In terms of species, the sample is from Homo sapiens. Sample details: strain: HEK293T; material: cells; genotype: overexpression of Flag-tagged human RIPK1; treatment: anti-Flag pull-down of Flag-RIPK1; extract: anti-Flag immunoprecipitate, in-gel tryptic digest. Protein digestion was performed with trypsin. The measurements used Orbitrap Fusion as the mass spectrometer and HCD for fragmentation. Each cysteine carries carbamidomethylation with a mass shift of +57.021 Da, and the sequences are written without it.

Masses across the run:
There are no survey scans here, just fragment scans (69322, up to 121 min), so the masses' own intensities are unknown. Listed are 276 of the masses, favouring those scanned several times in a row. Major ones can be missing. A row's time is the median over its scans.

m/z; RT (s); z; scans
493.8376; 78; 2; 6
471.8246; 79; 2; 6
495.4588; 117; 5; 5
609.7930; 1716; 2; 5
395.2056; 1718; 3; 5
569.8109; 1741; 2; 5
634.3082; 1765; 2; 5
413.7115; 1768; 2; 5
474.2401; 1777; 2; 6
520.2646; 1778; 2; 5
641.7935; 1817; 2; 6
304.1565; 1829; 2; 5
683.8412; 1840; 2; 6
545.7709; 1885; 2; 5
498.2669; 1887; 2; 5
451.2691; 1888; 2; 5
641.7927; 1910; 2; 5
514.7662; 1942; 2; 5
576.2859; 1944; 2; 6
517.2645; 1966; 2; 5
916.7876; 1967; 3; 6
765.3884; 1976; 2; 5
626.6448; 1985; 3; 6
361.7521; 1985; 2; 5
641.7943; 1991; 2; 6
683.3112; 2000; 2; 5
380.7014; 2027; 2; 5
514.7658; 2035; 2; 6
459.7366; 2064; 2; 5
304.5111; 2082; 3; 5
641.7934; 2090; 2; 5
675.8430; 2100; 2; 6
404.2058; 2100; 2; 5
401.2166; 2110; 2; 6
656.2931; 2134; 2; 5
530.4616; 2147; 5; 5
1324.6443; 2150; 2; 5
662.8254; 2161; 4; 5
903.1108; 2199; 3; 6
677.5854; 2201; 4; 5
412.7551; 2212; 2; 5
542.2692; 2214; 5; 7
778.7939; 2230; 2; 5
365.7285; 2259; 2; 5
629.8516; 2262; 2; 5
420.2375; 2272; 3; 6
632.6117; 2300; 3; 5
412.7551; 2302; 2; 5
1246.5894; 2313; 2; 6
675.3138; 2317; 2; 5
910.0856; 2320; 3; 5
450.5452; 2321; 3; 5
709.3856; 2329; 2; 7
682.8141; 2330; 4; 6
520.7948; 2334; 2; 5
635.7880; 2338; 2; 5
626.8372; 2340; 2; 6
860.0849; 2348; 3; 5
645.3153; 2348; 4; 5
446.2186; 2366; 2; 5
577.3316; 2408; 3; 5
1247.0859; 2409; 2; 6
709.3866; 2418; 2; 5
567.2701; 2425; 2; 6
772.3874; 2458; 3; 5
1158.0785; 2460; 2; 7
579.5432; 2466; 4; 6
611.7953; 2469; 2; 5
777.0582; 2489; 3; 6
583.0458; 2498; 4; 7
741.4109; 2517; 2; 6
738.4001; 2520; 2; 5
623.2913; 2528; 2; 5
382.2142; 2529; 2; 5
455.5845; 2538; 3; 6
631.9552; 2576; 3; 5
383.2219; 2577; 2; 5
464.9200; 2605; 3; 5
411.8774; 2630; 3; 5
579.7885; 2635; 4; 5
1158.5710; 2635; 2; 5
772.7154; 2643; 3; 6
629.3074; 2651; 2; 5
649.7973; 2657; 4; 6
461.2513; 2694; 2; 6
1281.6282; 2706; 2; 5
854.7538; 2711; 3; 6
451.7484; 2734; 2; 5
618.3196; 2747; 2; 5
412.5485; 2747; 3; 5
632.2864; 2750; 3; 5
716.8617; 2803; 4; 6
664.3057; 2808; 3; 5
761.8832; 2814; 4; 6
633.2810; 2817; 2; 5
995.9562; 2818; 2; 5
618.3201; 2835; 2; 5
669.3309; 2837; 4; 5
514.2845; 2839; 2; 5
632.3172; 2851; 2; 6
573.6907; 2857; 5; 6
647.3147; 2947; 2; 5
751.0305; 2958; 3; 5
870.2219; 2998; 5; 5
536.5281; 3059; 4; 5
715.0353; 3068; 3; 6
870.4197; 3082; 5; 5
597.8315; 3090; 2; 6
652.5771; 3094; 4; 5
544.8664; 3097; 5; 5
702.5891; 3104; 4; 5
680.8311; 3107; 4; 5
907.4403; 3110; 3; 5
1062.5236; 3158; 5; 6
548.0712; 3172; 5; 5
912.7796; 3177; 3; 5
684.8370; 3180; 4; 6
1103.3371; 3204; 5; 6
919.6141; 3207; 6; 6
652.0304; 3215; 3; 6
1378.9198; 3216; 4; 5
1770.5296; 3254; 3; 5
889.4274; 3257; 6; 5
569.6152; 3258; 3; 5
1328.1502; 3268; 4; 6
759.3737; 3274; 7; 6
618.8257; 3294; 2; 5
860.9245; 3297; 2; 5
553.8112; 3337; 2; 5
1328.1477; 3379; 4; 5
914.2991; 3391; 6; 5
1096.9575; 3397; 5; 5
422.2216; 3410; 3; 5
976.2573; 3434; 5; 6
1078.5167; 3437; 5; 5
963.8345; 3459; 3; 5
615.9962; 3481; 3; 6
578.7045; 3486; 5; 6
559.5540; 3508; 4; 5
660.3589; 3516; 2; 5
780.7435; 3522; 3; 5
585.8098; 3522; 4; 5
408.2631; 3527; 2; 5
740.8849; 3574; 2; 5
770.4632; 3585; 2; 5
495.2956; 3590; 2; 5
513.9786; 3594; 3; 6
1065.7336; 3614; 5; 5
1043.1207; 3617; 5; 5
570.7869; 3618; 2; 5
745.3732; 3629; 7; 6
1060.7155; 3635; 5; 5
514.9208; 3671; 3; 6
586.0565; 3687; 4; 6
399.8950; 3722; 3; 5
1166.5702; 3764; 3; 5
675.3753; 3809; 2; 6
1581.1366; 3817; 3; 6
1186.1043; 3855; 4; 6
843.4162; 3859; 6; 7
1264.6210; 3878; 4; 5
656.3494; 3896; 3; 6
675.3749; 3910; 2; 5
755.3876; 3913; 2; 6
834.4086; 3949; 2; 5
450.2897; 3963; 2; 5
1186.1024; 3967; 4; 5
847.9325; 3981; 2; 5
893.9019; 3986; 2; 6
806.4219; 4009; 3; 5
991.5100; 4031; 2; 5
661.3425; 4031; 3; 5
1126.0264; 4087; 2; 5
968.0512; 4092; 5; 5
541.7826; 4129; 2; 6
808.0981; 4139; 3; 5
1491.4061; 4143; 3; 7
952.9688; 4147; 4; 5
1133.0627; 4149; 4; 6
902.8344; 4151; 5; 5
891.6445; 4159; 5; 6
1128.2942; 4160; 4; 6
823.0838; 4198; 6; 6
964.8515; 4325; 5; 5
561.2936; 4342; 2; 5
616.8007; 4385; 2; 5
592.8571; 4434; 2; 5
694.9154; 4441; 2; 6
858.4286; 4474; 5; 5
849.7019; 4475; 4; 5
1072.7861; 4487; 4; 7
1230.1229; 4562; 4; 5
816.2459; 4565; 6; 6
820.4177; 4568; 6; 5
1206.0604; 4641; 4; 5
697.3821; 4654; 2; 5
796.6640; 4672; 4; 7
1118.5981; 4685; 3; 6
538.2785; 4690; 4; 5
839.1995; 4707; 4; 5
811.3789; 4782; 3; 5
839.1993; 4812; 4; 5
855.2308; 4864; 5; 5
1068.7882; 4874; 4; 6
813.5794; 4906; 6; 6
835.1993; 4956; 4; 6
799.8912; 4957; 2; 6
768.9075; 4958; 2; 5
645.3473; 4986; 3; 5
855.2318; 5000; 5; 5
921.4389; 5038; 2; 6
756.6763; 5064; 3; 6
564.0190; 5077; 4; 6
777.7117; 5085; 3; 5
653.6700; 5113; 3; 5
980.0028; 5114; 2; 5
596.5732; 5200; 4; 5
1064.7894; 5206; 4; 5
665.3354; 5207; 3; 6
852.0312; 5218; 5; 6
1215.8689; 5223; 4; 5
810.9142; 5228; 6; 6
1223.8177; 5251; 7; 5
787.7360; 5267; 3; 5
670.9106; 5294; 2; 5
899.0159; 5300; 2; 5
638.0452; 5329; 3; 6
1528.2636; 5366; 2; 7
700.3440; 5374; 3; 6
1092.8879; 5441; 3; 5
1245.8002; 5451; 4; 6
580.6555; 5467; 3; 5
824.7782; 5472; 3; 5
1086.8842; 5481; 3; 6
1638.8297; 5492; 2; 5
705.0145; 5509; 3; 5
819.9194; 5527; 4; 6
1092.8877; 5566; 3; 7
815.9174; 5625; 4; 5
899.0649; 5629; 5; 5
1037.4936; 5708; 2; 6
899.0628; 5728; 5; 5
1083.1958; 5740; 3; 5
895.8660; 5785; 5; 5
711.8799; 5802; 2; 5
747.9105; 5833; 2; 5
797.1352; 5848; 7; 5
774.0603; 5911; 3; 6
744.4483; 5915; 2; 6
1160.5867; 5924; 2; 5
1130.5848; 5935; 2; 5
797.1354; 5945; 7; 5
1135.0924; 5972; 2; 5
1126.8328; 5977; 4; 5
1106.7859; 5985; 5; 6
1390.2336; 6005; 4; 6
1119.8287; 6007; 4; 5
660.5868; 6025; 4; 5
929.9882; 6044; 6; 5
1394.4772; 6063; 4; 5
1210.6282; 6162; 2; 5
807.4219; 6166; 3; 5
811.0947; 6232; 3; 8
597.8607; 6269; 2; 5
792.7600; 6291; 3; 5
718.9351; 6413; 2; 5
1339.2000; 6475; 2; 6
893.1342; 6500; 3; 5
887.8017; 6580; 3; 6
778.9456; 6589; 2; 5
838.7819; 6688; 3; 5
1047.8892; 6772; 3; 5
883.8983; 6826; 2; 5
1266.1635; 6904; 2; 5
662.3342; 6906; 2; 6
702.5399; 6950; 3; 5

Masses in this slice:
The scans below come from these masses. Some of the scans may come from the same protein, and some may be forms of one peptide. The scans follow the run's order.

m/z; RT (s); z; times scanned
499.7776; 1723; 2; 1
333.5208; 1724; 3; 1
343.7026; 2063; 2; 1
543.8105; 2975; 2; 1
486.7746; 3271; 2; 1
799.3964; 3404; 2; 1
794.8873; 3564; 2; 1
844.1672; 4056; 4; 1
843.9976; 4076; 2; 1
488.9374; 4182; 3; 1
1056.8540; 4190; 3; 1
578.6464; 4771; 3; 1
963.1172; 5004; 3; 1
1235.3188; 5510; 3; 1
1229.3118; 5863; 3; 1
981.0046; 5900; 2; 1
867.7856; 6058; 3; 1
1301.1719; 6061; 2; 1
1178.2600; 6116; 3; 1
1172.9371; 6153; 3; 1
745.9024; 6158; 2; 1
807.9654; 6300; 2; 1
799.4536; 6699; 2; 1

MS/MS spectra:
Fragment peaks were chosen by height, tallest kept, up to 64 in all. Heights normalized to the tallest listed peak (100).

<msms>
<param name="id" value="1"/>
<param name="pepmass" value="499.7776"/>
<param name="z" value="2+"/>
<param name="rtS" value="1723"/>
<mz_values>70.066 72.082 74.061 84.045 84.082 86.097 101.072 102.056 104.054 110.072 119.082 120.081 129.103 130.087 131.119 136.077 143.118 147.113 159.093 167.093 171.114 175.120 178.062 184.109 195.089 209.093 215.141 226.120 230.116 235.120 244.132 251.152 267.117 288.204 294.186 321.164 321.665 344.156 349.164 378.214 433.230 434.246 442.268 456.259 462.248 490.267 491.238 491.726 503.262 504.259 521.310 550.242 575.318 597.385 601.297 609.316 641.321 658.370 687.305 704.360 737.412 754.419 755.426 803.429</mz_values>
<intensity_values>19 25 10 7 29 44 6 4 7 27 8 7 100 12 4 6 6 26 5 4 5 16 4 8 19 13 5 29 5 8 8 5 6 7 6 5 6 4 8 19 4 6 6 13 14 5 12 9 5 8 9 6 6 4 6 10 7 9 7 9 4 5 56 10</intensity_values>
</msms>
Best match: DKPHNIFK
P(correct): 99%
Could also be: nothing close
Peak annotations:
70.07  Imm-P
84.08  Imm-K-NH3
86.10  Imm-L/I
110.07  Imm-H
120.08  Imm-F
129.10  y1-H2O
130.09  y1-NH3
147.11  y1
226.12  b2-H2O
244.13  b2
294.19  y2
349.16  internal PHN
378.21  y6^2+
442.27  y7^2+
462.25  internal PHNI
521.31  y4
609.32  internal PHNIF
658.37  y5
755.43  y6

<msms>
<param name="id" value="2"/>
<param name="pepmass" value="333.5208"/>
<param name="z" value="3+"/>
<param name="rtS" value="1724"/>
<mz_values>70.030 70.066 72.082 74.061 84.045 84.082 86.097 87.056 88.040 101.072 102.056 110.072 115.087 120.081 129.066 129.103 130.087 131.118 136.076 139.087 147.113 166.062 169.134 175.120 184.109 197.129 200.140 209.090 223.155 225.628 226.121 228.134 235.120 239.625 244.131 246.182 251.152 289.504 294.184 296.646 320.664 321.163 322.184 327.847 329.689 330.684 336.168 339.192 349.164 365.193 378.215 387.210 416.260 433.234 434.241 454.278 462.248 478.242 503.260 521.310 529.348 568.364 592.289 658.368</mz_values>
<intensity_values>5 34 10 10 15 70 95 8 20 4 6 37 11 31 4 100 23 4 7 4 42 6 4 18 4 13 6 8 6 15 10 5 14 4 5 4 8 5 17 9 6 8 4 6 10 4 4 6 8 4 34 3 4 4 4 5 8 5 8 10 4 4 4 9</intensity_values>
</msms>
Same neutral mass as scan 1, in a different charge state and at about the same time. Shared peaks include scan 1's b2, y1, y2, y4, y5 and y6^2+.
Best match: DKPHNIFK
P(correct): 99%
Could also be: nothing close
Peak annotations:
70.07  Imm-P
74.06  y1^2+
84.08  Imm-K-NH3
86.10  Imm-L/I
87.06  Imm-N
88.04  a1
110.07  Imm-H
120.08  Imm-F
129.10  y1-H2O
130.09  y1-NH3
147.11  y1
200.14  internal NI-CO
226.12  b2-H2O
228.13  internal NI
235.12  internal PH
239.63  b4^2+
244.13  b2
294.18  y2
296.65  b5^2+
327.85  precursor-NH3^3+
329.69  y5^2+
349.16  internal PHN
365.19  internal HNI
378.22  y6^2+
462.25  internal PHNI
478.24  b4
521.31  y4
592.29  b5
658.37  y5

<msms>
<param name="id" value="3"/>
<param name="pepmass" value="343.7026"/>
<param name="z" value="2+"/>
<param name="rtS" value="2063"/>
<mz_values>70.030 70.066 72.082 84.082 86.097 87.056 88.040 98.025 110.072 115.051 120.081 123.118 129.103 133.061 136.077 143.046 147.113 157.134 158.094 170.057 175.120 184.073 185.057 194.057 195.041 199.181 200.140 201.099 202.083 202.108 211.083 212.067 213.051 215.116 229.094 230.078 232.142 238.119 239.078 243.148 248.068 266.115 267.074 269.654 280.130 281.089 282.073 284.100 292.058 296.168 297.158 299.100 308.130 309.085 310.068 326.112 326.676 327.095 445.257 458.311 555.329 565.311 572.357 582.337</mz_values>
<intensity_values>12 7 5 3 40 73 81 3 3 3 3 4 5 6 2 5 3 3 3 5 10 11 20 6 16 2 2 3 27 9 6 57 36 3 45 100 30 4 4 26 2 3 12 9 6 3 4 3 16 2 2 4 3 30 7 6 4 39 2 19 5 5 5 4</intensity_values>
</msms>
Best match: NGGLLGR
P(correct): 90%
Could also be: nothing close
Peak annotations:
86.10  Imm-L/I
87.06  a1
158.09  y1-NH3
175.12  y1
201.10  a3
211.08  b3-H2O
212.07  b3-NH3
215.12  y2-NH3
229.09  b3
232.14  y2
458.31  y4
555.33  y6-NH3
572.36  y6

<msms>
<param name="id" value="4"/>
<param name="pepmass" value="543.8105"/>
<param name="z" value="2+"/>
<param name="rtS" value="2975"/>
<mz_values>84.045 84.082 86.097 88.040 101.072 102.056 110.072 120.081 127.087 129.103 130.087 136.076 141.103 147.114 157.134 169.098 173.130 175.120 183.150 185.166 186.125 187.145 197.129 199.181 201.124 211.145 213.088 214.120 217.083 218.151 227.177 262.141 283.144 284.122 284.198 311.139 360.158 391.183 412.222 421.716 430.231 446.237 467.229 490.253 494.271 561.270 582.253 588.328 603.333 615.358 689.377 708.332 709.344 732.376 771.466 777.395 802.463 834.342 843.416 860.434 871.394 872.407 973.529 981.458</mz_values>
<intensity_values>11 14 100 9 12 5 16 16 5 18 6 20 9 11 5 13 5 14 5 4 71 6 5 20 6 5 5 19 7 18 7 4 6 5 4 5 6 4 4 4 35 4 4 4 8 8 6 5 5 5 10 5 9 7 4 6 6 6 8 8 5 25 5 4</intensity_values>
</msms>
Best match: LLQELVEDK
P(correct): 99%
Could also be: nothing close
Peak annotations:
84.05  Imm-E-H2O
84.08  Imm-K-NH3
86.10  Imm-L/I
88.04  Imm-D
101.07  Imm-Q
102.06  Imm-E
129.10  y1-H2O
130.09  y1-NH3
147.11  y1
199.18  a2
227.18  b2
262.14  y2
391.18  y3
421.72  y7-H2O^2+
490.25  y4
603.33  y5
732.38  y6
843.42  y7-NH3
860.43  y7
973.53  y8

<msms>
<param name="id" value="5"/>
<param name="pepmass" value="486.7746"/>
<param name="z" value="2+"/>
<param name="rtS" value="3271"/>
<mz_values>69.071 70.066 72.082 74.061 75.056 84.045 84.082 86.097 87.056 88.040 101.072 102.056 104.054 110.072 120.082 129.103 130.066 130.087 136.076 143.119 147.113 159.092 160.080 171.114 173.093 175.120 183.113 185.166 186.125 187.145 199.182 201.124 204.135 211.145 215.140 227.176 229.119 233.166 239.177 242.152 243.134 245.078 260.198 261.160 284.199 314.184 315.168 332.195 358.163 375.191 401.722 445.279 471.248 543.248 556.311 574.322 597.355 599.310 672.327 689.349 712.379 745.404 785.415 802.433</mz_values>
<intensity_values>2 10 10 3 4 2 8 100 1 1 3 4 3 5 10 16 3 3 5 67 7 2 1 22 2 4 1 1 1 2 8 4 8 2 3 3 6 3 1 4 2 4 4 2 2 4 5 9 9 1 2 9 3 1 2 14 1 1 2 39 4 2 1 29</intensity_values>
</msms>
Best match: GIIDELQGK
P(correct): 99%
Could also be: nothing close
Peak annotations:
84.05  Imm-E-H2O
84.08  Imm-K-NH3
86.10  Imm-L/I
88.04  Imm-D
101.07  Imm-Q
102.06  Imm-E
129.10  y1-H2O
130.09  y1-NH3
143.12  a2
147.11  y1
171.11  b2
186.13  y2-H2O
199.18  internal II-CO
201.12  internal ID-CO
204.14  y2
215.14  internal EL-CO
227.18  internal II
229.12  internal ID
242.15  internal LQ
243.13  internal EL
245.08  internal DE
284.20  b3
314.18  y3-H2O
315.17  y3-NH3
332.20  y3
358.16  internal IDE
401.72  y7^2+
445.28  y4
471.25  internal IIDE
556.31  y5-H2O
574.32  y5
672.33  y6-NH3
689.35  y6
785.42  y7-NH3
802.43  y7

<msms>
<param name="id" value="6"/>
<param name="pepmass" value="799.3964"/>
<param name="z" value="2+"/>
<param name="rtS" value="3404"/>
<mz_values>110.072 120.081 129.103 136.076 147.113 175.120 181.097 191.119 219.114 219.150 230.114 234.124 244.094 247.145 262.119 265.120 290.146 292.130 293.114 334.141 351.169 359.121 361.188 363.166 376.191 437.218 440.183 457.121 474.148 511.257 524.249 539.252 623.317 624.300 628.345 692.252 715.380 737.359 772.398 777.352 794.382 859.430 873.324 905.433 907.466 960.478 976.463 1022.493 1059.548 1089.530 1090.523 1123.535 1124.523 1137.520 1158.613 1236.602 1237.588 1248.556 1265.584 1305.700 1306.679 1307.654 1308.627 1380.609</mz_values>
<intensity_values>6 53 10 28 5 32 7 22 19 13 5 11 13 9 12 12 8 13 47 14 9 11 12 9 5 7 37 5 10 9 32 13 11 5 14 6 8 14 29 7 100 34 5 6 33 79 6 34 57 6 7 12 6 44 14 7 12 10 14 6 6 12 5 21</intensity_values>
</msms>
Best match: YEFVVTSGSPVAADR
P(correct): 99%
Could also be: nothing close
Peak annotations:
120.08  Imm-F
136.08  Imm-Y
175.12  y1
219.15  internal FV-CO
247.15  internal FV
265.12  a2
290.15  y2
293.11  b2
361.19  y3
376.19  internal EFV
440.18  b3
511.26  a4
539.25  b4
628.35  y6
715.38  y7
772.40  y8
859.43  y9
960.48  y10
1059.55  y11
1158.61  y12
Probably mixed in: FADQDDIGNVSFDR, 2+, precursor 799.86. Ions: b2 219.11, b3 334.14, y3 437.22, y4 524.25, y5 623.32, b6 692.25, y6 737.36, y7 794.38, y8 907.47, y9 1022.49, y10 1137.52, y11 1265.58, y12 1380.61

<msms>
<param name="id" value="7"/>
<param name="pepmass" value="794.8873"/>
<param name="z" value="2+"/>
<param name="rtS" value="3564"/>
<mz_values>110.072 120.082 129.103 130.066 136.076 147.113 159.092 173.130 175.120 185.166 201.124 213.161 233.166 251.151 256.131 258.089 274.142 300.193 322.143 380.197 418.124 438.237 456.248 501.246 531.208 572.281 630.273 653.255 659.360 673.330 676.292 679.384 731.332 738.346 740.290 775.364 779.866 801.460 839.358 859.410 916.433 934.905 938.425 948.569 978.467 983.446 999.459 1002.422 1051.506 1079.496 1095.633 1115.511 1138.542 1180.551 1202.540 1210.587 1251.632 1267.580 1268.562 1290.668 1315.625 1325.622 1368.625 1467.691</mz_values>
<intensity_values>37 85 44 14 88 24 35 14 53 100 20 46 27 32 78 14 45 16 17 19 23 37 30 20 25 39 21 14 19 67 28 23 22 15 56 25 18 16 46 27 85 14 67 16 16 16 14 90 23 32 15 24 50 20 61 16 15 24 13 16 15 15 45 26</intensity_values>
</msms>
Best match: SSVISIYVSESM[+15.9949]DR
P(correct): 99%
Could also be: nothing close
Peak annotations:
136.08  Imm-Y
175.12  y1
256.13  b3-H2O
274.14  b3
300.19  internal SVI
456.25  b5-H2O
653.26  y5
676.29  y6-CH4SO
740.29  y6
775.36  y7-CH4SO
839.36  y7
938.43  y8-CH4SO
1002.42  y8
1051.51  y9-CH4SO
1115.51  y9
1138.54  y10-CH4SO
1202.54  y10
1251.63  y11-CH4SO
1315.63  y11

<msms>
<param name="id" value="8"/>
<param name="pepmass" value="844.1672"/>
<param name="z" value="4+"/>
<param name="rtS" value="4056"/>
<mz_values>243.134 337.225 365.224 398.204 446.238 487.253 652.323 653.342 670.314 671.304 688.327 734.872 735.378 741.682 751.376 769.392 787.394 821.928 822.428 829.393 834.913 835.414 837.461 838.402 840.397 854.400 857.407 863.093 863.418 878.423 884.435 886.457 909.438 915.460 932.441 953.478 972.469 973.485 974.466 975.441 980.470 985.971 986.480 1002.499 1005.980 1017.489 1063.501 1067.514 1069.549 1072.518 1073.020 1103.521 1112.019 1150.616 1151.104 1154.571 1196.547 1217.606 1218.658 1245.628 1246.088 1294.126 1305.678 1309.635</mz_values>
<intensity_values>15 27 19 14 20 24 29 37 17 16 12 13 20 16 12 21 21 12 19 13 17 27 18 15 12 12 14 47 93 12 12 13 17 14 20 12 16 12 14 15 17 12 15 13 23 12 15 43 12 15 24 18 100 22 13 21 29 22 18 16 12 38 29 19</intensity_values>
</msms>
Best match: NTTVSGAGVPGPLPDFGLEESGHSNSTITTSSTR
P(correct): 90%
Could also be: nothing close
Peak annotations:
398.20  b4-H2O
652.32  y6
670.31  b8-H2O
671.30  b8-NH3
688.33  b8
741.68  y21^3+
769.39  b9-H2O
787.39  b9
863.09  y25^3+
884.44  b10
932.44  y18^2+
953.48  y9
1005.98  y19^2+
1063.50  y20^2+
1067.51  y10
1112.02  y21^2+
1154.57  y11
1246.09  b26-NH3^2+
1294.13  y25^2+

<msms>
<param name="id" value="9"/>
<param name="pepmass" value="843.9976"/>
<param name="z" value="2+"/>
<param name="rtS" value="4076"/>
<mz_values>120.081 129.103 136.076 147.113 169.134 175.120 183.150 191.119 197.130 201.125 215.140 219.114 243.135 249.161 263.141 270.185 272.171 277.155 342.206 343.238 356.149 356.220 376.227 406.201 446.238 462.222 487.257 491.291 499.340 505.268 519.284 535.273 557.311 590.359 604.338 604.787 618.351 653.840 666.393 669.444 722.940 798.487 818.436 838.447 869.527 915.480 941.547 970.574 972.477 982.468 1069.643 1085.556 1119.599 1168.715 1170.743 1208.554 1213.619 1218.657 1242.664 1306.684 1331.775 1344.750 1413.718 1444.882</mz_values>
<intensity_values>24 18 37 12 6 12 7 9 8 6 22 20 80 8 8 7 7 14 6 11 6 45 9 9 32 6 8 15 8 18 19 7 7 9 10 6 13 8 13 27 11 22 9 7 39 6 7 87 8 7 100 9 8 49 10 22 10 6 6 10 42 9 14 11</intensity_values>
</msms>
Best match: LEIYVVTAEGLRPVK
P(correct): 99%
Could also be: nothing close
Peak annotations:
129.10  y1-H2O
136.08  Imm-Y
147.11  y1
169.13  internal PV-CO
197.13  internal PV
201.13  internal VT
215.14  a2
243.14  b2
249.16  internal IY-CO
263.14  internal YV
277.16  internal IY
343.24  y3
356.22  b3
376.23  internal IYV
406.20  internal EIY
491.29  a4
499.34  y4
505.27  internal EIYV
519.28  b4
590.36  a5
618.35  b5
666.39  y12^2+
669.44  y6
722.94  y13^2+
798.49  y7
869.53  y8
970.57  y9
1069.64  y10
1168.72  y11
1331.78  y12
1344.75  b12

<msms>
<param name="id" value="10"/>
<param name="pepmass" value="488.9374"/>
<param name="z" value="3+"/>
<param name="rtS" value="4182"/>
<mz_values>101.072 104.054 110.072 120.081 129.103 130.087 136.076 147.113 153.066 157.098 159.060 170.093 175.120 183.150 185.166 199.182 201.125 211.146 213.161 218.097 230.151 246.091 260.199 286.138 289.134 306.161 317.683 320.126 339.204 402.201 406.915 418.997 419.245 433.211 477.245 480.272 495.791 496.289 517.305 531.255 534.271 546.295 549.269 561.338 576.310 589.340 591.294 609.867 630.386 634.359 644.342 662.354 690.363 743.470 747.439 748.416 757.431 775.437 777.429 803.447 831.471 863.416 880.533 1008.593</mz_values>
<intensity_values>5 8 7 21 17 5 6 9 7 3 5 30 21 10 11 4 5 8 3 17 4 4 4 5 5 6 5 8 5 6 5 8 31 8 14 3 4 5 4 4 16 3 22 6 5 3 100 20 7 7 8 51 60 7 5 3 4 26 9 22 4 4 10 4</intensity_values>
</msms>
Best match: TKGDFILVGDLMR
P(correct): 99%
Could also be: nothing close
Peak annotations:
104.05  Imm-M
120.08  Imm-F
129.10  internal VG-CO
157.10  internal VG
175.12  y1
185.17  internal LV-CO
213.16  internal LV
230.15  b2
286.14  internal GDL
289.13  y2-NH3
306.16  y2
320.13  internal GDF
402.20  b4
419.25  y3
433.21  internal GDFI
531.26  b5-H2O
534.27  y4
549.27  b5
591.29  y5
634.36  a6
644.34  b6-H2O
662.35  b6
690.36  y6
747.44  a7
757.43  b7-H2O
775.44  b7
803.45  y7

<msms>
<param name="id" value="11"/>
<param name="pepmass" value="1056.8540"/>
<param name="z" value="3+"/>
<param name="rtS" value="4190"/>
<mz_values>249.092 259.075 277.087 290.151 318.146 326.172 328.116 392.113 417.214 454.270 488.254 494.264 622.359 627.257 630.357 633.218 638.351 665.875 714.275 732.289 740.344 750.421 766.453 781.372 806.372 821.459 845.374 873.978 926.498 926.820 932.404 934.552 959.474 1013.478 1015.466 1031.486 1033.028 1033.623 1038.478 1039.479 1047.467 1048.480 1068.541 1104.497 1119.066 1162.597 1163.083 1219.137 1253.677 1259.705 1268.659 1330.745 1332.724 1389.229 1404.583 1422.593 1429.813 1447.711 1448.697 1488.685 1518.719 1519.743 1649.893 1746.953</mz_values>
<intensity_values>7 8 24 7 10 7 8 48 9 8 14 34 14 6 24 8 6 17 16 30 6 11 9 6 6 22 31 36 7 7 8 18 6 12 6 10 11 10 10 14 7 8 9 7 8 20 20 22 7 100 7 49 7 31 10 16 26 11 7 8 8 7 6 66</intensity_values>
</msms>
Best match: M[+15.9949]EDPGSVLSTACGTPGYVAPEVLAQKPYSK
P(correct): 99%
Could also be: nothing close
Peak annotations:
249.09  a2
259.08  b2-H2O
277.09  b2
318.15  internal PGY
326.17  internal PEV
328.12  b3-CH4SO
392.11  b3
417.21  internal PGYV
454.27  internal PGSVL
488.25  internal PGYVA
494.26  y4
622.36  y5
630.36  y11^2+
633.22  b6
638.35  internal PEVLAQ
665.88  y12^2+
714.28  b7-H2O
732.29  b7
750.42  y6
781.37  b8-CH4SO
821.46  y7
845.37  b8
873.98  y16^2+
932.40  b9
934.55  y8
1033.03  y19^2+
1033.62  y9
1068.54  y20^2+
1104.50  b11
1119.07  y21^2+
1162.60  y22^2+
1219.14  y23^2+
1259.71  y11
1268.66  y24^2+
1330.75  y12
1389.23  y27^2+
1404.58  b14-H2O
1422.59  b14
1429.81  y13
1649.89  y15
1746.95  y16

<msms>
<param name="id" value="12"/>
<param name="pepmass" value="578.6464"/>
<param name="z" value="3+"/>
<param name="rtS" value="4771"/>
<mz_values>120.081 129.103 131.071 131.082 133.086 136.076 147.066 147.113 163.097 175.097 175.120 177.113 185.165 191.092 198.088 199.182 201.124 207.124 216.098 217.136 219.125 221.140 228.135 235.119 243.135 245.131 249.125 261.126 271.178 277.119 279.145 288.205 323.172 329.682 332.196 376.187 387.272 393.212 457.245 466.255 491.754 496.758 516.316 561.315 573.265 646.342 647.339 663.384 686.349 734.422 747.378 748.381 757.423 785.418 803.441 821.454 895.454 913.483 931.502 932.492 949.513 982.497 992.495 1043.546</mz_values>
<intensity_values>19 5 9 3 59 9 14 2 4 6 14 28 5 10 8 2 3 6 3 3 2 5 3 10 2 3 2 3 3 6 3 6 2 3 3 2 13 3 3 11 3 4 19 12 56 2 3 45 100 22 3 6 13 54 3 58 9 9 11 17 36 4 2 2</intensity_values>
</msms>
Best match: SRDVDLVQSAFEVLR
P(correct): 99%
Could also be: nothing close
Peak annotations:
120.08  Imm-F
175.12  y1
198.09  internal QS-H2O
216.10  internal QS
228.14  internal VQ
249.13  internal FE-CO
271.18  y2-NH3
277.12  internal FE
288.21  y2
332.20  y5^2+
376.19  internal FEV
387.27  y3
393.21  b7^2+
457.25  b8^2+
466.26  y8-H2O^2+
491.75  b9-H2O^2+
516.32  y4
573.27  b5
663.38  y5
686.35  b6
734.42  y6
757.42  a7
785.42  b7
803.44  y7-H2O
821.45  y7
913.48  b8
931.50  y8-H2O
932.49  y8-NH3
949.51  y8
982.50  b9-H2O

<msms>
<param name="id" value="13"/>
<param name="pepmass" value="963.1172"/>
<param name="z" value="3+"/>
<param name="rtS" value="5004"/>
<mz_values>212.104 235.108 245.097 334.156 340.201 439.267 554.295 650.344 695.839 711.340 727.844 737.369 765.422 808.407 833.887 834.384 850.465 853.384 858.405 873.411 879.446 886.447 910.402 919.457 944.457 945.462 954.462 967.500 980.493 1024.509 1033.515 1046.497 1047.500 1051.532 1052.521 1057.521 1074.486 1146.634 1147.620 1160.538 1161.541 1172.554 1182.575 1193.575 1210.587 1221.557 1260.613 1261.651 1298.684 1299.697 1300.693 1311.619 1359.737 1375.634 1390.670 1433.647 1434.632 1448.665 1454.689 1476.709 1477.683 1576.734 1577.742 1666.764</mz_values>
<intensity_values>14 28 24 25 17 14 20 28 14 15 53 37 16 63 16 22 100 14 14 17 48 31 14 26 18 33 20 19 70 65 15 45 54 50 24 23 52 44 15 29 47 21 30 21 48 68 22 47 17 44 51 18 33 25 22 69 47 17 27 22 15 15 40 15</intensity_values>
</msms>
Best match: NDRPVEFSEFPDPM[+15.9949]WGSDYVQLSR
P(correct): 90%
Could also be: nothing close
Peak annotations:
695.84  y12-CH4SO^2+
711.34  b6
727.84  y12^2+
765.42  y6
833.89  y14^2+
834.38  y14^2+ 13C
858.41  b7
967.50  y8
1024.51  y9
1046.50  a9
1047.50  a9 13C
1074.49  b9
1193.58  y10-NH3
1210.59  y10
1221.56  b10
1433.65  b12
1454.69  y12
1666.76  y14

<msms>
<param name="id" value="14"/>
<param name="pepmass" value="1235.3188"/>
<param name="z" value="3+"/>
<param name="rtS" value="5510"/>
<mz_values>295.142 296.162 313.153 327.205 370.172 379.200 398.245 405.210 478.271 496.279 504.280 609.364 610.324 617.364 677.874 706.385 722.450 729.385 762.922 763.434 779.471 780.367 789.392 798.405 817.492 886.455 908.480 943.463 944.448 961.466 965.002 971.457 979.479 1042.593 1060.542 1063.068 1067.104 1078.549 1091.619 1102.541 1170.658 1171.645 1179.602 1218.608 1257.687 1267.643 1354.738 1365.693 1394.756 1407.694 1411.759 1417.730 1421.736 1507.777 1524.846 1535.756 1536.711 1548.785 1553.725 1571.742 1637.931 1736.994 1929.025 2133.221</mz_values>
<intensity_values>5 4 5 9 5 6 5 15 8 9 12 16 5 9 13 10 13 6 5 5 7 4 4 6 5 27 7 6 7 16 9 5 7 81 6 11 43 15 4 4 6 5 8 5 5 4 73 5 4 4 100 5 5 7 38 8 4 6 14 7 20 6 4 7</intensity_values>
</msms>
Best match: NVIATETSYVTGSTM[+15.9949]PPTTVILGPSQPQSLIVTER
P(correct): 99%
Could also be: nothing close
Peak annotations:
295.14  internal PSQ-H2O
296.16  internal PPT
313.15  internal PSQ
327.21  b3
370.17  internal GPSQ
398.25  b4
405.21  y3
496.28  internal PPTTV
504.28  y4
609.36  internal PPTTVI
610.32  b6-H2O
617.36  y5
677.87  y12^2+
706.39  y13^2+
729.39  b7
762.92  y14^2+
798.41  b8-H2O
817.49  y7
961.47  b9-H2O
979.48  b9
1042.59  y9
1060.54  b10-H2O
1067.10  y20^2+
1078.55  b10
1170.66  y10
1179.60  b11
1218.61  b12-H2O
1257.69  y11
1354.74  y12
1411.76  y13
1524.85  y14
1553.73  b15-H2O
1571.74  b15
1637.93  y15
1736.99  y16
2133.22  y20

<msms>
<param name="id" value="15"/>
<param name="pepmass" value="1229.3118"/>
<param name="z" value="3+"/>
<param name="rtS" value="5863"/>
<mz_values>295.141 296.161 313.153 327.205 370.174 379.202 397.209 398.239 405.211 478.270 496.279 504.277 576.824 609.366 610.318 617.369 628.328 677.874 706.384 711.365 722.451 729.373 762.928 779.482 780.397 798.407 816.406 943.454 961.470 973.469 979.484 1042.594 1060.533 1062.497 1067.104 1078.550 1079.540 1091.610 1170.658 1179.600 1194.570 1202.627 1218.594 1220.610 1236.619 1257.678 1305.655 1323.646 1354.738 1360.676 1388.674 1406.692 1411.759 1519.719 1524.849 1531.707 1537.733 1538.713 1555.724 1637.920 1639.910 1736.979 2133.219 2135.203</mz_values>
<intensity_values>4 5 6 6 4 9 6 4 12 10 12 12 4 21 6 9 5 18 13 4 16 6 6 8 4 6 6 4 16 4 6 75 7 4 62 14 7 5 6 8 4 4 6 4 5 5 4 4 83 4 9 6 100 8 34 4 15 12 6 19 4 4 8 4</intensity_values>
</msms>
Best match: no confident match

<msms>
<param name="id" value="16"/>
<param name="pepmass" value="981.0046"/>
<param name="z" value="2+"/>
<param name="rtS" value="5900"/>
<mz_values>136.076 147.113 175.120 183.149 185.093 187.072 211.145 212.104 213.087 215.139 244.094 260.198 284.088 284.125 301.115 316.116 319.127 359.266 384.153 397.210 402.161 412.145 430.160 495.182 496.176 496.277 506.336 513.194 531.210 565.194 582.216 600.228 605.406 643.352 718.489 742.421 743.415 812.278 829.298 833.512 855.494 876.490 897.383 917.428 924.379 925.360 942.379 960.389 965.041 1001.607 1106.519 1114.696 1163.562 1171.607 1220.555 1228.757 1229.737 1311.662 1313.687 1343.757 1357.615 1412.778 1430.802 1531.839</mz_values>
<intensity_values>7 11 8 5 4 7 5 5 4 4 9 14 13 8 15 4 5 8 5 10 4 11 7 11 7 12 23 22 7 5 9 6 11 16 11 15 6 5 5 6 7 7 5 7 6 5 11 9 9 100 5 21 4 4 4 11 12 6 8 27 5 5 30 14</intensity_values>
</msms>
Best match: EGDQTSNN[+0.9840]IPADIVFVLK
P(correct): 85%
Could also be: EGDQTSN[+0.9840]NIPADIVFVLK (prob. 15%)
Positional isomers that this scan does not fully resolve.
Peak annotations for the first candidate:
147.11  y1
183.15  internal IP-CO
187.07  b2
211.15  internal IP
244.09  internal DQ
260.20  y2
284.09  b3-H2O
284.13  internal PAD
301.12  internal GDQ
359.27  y3
397.21  internal N[+0.9840]IPA
402.16  a4
412.15  b4-H2O
430.16  b4
496.28  internal PADIV
506.34  y4
513.19  b5-H2O
531.21  b5
600.23  b6-H2O
605.41  y5
643.35  internal PADIVF
718.49  y6
829.30  b8-H2O
833.51  y7
942.38  b9-H2O
960.39  b9
1001.61  y9
1114.70  y10
1229.74  y11
1343.76  y12
1412.78  y13-H2O
1430.80  y13
1531.84  y14

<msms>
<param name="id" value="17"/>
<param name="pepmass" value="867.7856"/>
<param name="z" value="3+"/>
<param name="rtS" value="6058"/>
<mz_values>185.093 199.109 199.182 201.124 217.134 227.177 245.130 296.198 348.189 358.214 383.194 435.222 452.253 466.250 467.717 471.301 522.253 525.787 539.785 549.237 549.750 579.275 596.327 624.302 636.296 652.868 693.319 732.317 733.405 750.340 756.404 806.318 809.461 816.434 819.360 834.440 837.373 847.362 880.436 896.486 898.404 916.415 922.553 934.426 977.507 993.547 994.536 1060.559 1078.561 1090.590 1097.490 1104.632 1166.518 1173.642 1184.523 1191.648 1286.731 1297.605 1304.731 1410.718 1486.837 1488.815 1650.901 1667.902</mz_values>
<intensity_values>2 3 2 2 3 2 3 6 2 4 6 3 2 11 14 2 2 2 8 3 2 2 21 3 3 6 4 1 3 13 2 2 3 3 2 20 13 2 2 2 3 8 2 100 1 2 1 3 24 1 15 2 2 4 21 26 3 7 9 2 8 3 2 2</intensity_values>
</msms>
Best match: TPPSPGSPLPFLLLSYPSGGGGSSGSGK
P(correct): 98%
Could also be: nothing close
Peak annotations:
185.09  internal PS
199.11  b2
199.18  internal LL-CO
201.12  internal LS
217.13  internal PF-CO
227.18  internal LL
245.13  internal PF
348.19  y4
358.21  internal LPF
383.19  b4
435.22  y5
452.25  internal PGSPL
467.72  y12^2+
471.30  internal LPFL
522.25  y6
579.28  y7
624.30  b7
636.30  y8
693.32  y9
750.34  y10
816.43  b9-H2O
819.36  y11-H2O
834.44  b9
837.37  y11
916.42  y12-H2O
934.43  y12
1060.56  b11-H2O
1078.56  b11
1097.49  y13
1166.52  y14-H2O
1173.64  b12-H2O
1184.52  y14
1191.65  b12
1297.61  y15
1304.73  b13
1486.84  b15-H2O
1667.90  b16

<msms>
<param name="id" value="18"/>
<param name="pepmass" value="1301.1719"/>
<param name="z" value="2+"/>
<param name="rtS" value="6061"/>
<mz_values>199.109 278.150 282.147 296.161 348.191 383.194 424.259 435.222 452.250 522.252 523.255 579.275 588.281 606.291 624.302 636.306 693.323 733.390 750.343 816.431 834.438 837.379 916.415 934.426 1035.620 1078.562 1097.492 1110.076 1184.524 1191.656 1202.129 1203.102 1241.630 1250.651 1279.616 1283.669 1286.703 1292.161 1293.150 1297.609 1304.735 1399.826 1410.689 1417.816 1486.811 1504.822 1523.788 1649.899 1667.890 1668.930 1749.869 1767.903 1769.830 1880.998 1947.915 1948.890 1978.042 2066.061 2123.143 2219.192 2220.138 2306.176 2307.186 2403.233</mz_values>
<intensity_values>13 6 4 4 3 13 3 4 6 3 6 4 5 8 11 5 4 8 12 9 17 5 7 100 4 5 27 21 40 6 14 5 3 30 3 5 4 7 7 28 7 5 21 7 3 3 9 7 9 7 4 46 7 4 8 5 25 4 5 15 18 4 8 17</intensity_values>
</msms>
Same neutral mass as scan 17, in a different charge state and at about the same time. Recurring here: scan 17's y8, y9, y10, y11, y12, y13, y14 and y15.
Best match: TPPSPGSPLPFLLLSYPSGGGGSSGSGK
P(correct): 99%
Could also be: nothing close
Peak annotations:
199.11  b2
278.15  b3-H2O
282.15  internal PPS
296.16  b3
348.19  y4
383.19  b4
435.22  y5
452.25  internal PGSPL
522.25  y6
523.26  internal PPSPGS
579.28  y7
606.29  b7-H2O
624.30  b7
636.31  y8
693.32  y9
750.34  y10
816.43  b9-H2O
834.44  b9
837.38  y11
916.42  y12-H2O
934.43  y12
1078.56  b11
1097.49  y13
1110.08  y24^2+
1184.52  y14
1191.66  b12
1202.13  y26^2+
1241.63  y27-H2O^2+
1250.65  y27^2+
1279.62  y15-H2O
1286.70  b13-H2O
1292.16  precursor-H2O^2+
1297.61  y15
1304.74  b13
1399.83  b14-H2O
1410.69  y16
1417.82  b14
1523.79  y17
1649.90  b16-H2O
1667.89  b16
1749.87  y19-H2O
1767.90  y19
1881.00  y20
1978.04  y21
2306.18  y25
2307.19  y25 13C
2403.23  y26

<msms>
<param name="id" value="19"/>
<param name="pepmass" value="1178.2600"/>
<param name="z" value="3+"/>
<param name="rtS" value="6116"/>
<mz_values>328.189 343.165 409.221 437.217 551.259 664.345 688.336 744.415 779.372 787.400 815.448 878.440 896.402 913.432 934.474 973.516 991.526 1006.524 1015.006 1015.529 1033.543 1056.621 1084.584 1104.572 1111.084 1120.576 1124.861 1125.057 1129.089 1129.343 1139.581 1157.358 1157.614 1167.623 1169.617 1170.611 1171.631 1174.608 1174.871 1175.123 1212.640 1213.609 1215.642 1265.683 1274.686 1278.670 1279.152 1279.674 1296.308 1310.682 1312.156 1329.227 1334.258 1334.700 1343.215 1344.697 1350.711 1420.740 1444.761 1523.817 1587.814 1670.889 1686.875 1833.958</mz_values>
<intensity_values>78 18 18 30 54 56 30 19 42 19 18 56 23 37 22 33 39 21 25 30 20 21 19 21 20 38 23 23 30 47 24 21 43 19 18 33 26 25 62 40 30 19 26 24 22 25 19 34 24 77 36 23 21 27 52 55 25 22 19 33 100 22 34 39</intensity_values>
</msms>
Best match: VLDINDNEPVFTQDVFVGSVEELSAAHTLVM[+15.9949]K
P(correct): 90%
Could also be: nothing close
Peak annotations:
328.19  b3
343.17  internal DIN
664.35  y12-NH3^2+
688.34  internal PVFTQD
744.42  y6
815.45  y7
896.40  b8-NH3
913.43  b8
973.52  y9
1015.53  y19-H2O^2+
1215.64  y11
1278.67  y24-CH4SO^2+
1310.68  y24^2+
1344.70  y12
1523.82  y15-CH4SO
1587.81  y15
1686.88  y16
1833.96  y17

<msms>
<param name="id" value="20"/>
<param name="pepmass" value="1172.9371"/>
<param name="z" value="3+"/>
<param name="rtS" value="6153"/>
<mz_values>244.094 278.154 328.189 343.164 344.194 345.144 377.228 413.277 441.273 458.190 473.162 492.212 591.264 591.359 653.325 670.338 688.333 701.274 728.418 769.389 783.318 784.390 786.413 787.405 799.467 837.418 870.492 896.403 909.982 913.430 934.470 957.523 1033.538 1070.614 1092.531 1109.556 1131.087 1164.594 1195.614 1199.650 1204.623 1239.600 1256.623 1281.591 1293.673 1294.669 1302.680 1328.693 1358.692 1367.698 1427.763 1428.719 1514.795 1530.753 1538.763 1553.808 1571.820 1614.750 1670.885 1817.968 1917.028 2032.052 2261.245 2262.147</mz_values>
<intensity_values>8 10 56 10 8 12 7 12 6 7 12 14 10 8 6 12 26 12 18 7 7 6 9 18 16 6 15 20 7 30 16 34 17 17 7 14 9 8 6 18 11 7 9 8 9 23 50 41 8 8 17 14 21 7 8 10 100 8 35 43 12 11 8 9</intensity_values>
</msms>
Compared with scan 19, this peptide measures about 15.97 Da lighter. Recurring here: that scan's b3 and b8. Shifted by that mass, divided by the ion's charge: scan 19's y11 to 1199.65, y15 to 1571.82, y16 to 1670.89, y17 to 1817.97, y24^2+ to 1302.68.
Best match: VLDINDNEPVFTQDVFVGSVEELSAAHTLVMK
P(correct): 99%
Could also be: nothing close
Peak annotations:
244.09  internal NE
278.15  y2
328.19  b3
343.16  internal DIN
345.14  internal TQD
377.23  y3
413.28  a4
441.27  b4
458.19  internal DIND
473.16  internal NDNE
492.21  internal FTQD
591.36  y5
653.33  b6-NH3
670.34  b6
688.33  internal PVFTQD
728.42  y6
784.39  b7
786.41  y15^2+
870.49  y8
896.40  b8-NH3
913.43  b8
957.52  y9
1070.61  y10
1092.53  b10-NH3
1109.56  b10
1131.09  y21^2+
1195.61  y22-H2O^2+
1199.65  y11
1204.62  y22^2+
1239.60  b11-NH3
1256.62  b11
1293.67  y24-H2O^2+
1302.68  y24^2+
1328.69  y12
1358.69  y25-NH3^2+
1427.76  y13
1514.80  y14
1538.76  y28^2+
1553.81  y15-H2O
1571.82  y15
1670.89  y16
1817.97  y17
1917.03  y18
2032.05  y19

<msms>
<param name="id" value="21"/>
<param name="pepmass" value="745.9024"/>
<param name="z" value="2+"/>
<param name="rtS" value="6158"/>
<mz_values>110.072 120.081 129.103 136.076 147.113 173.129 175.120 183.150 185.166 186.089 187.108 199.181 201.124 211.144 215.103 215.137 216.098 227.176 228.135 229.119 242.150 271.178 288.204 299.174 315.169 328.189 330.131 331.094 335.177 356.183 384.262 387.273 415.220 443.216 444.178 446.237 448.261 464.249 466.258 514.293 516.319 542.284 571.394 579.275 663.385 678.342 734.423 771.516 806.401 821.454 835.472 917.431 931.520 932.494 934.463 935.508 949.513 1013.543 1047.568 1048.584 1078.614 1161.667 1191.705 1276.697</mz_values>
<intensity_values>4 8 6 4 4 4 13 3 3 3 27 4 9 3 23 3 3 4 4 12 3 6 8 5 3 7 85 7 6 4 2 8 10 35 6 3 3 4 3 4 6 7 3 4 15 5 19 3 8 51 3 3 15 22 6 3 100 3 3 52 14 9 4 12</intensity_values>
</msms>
Compared with scan 12, the neutral mass is about 243.13 Da lighter. Shared peaks include that scan's y1, y2, y3, y4, y5, y6, y7 and y8. Shifted by that mass: that scan's b5 to 330.13 (b3 here), b6 to 443.22 (b4 here), b7 to 542.28 (b5 here).
Best match: DVDLVQSAFEVLR
P(correct): 99%
Could also be: nothing close
Peak annotations:
120.08  Imm-F
175.12  y1
187.11  a2
201.12  internal DL-CO
215.10  b2
216.10  internal QS
228.14  internal VQ
229.12  internal DL
271.18  y2-NH3
288.20  y2
315.17  internal VQS
328.19  internal VDL
330.13  b3
387.27  y3
415.22  a4
443.22  b4
466.26  y8-H2O^2+
514.29  a5
516.32  y4
542.28  b5
663.39  y5
734.42  y6
821.45  y7
932.49  y8-NH3
949.51  y8
1048.58  y9
1161.67  y10
1276.70  y11

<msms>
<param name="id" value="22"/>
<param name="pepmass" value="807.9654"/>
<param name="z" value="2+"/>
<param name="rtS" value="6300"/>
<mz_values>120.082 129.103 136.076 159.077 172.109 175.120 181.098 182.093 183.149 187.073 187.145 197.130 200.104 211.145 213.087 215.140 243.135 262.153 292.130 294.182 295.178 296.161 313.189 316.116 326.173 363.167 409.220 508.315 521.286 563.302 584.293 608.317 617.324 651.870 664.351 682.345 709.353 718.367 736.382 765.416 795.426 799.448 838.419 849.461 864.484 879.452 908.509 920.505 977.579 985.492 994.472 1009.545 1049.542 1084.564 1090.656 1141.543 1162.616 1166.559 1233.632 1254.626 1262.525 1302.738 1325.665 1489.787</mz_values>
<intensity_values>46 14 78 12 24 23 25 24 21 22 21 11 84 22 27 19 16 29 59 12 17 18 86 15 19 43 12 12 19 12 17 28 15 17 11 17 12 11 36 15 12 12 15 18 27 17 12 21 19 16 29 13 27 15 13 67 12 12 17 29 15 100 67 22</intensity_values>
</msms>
Best match: QAIPDIINEILTFK
P(correct): 99%
Could also be: nothing close
Peak annotations:
120.08  Imm-F
129.10  y1-H2O
172.11  a2
182.09  b2-H2O
200.10  b2
294.18  y2
295.18  b3-H2O
296.16  b3-NH3
313.19  b3
326.17  internal IPD
508.32  y4
651.87  y11^2+
682.35  internal PDIINE
799.45  precursor-NH3^2+
864.48  y7
977.58  y8
1090.66  y9
1302.74  y11
Probably mixed in: YQAIFDNTTSLTDK, 2+, precursor 808.90. Ions: b2 292.13, b3 363.17, y5 563.30, y6 664.35, y8 879.45, y9 994.47, y10 1141.54, y11 1254.63, y12 1325.67

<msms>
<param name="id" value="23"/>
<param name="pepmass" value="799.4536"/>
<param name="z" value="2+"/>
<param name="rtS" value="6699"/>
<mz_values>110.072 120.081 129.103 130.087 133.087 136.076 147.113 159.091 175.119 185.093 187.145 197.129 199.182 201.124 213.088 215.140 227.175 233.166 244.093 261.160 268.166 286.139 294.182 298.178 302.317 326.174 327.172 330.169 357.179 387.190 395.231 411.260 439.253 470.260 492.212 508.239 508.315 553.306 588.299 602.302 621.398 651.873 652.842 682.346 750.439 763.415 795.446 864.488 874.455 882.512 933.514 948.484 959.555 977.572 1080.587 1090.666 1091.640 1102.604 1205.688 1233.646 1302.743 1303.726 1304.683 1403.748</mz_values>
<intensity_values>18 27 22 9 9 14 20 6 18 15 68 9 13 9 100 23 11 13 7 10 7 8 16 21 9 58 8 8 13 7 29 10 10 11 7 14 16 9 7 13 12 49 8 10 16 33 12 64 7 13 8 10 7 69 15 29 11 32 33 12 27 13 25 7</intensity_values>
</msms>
Against scan 22, this peptide measures about 17.02 Da lighter. The peaks in common include that scan's y2, y4, y7, y8, y9, y11 and y11^2+.
Best match: [-17.0265]-QAIPDIINEILTFK
P(correct): 99%
Could also be: nothing close
Peak annotations:
120.08  Imm-F
129.10  y1-H2O
130.09  y1-NH3
147.11  y1
268.17  a3
294.18  y2
326.17  internal IPD
357.18  internal INE
395.23  y3
470.26  internal IINE
508.24  b5
508.32  y4
621.40  y5
651.87  y11^2+
682.35  internal PDIINE
750.44  y6
864.49  y7
959.56  y8-H2O
977.57  y8
1090.67  y9
1205.69  y10
1302.74  y11

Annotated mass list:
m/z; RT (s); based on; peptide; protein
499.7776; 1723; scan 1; DKPHNIFK; DNAJB1
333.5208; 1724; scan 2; DKPHNIFK; DNAJB1
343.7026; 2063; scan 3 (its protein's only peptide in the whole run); NGGLLGR; SQLE (rests on one peptide)
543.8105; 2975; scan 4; LLQELVEDK; AMBRA1
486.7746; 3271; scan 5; GIIDELQGK; FLCN
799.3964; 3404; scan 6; YEFVVTSGSPVAADR; FLCN
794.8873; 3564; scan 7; SSVISIYVSESM[+15.9949]DR; DSG2
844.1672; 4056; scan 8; NTTVSGAGVPGPLPDFGLEESGHSNSTITTSSTR; DSG2
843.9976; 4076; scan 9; LEIYVVTAEGLRPVK; DDB1
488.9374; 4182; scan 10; TKGDFILVGDLMR; DDB1
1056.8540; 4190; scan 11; M[+15.9949]EDPGSVLSTACGTPGYVAPEVLAQKPYSK; CAMK1
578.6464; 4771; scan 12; SRDVDLVQSAFEVLR; FLCN
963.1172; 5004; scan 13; NDRPVEFSEFPDPM[+15.9949]WGSDYVQLSR; MAP3K4
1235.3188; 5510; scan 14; NVIATETSYVTGSTM[+15.9949]PPTTVILGPSQPQSLIVTER; DSG2
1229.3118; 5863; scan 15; unlabelled; -
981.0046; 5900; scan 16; EGDQTSNN[+0.9840]IPADIVFVLK (site uncertain); DNAJB1
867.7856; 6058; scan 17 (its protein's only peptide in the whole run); TPPSPGSPLPFLLLSYPSGGGGSSGSGK; RUFY3 (rests on one peptide)
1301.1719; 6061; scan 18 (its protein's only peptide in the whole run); TPPSPGSPLPFLLLSYPSGGGGSSGSGK; RUFY3 (rests on one peptide)
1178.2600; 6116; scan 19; VLDINDNEPVFTQDVFVGSVEELSAAHTLVM[+15.9949]K; DSG2
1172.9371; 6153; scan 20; VLDINDNEPVFTQDVFVGSVEELSAAHTLVMK; DSG2
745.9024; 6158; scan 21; DVDLVQSAFEVLR; FLCN
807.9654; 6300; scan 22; QAIPDIINEILTFK; MAP3K4
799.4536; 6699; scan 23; [-17.0265]-QAIPDIINEILTFK; MAP3K4

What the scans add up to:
- Scans 1, 2 and 16: 2 peptides of DnaJ homolog subfamily B member 1 (DNAJB1, P25685). These scans cover residues 223-248 of its 340 residues.
- Scans 5, 6, 12 and 21: 4 peptides of Folliculin (FLCN, Q8NFG4). These scans cover residues 195-203, 378-392 and 463-477 of its 579 residues.
- Scans 7, 8, 14, 19 and 20: 4 peptides of Desmoglein-2 (DSG2, Q14126). These scans cover residues 149-180, 390-403, 932-966 and 1073-1106 of its 1118 residues.
- Scans 9 and 10: 2 peptides of DNA damage-binding protein 1 (DDB1, Q16531). These scans cover residues 39-53 and 916-928 of its 1140 residues.
- Scans 13, 22 and 23: 2 peptides of Mitogen-activated protein kinase kinase kinase 4 (MAP3K4, Q9Y6R4). These scans cover residues 289-302 and 564-587 of its 1608 residues.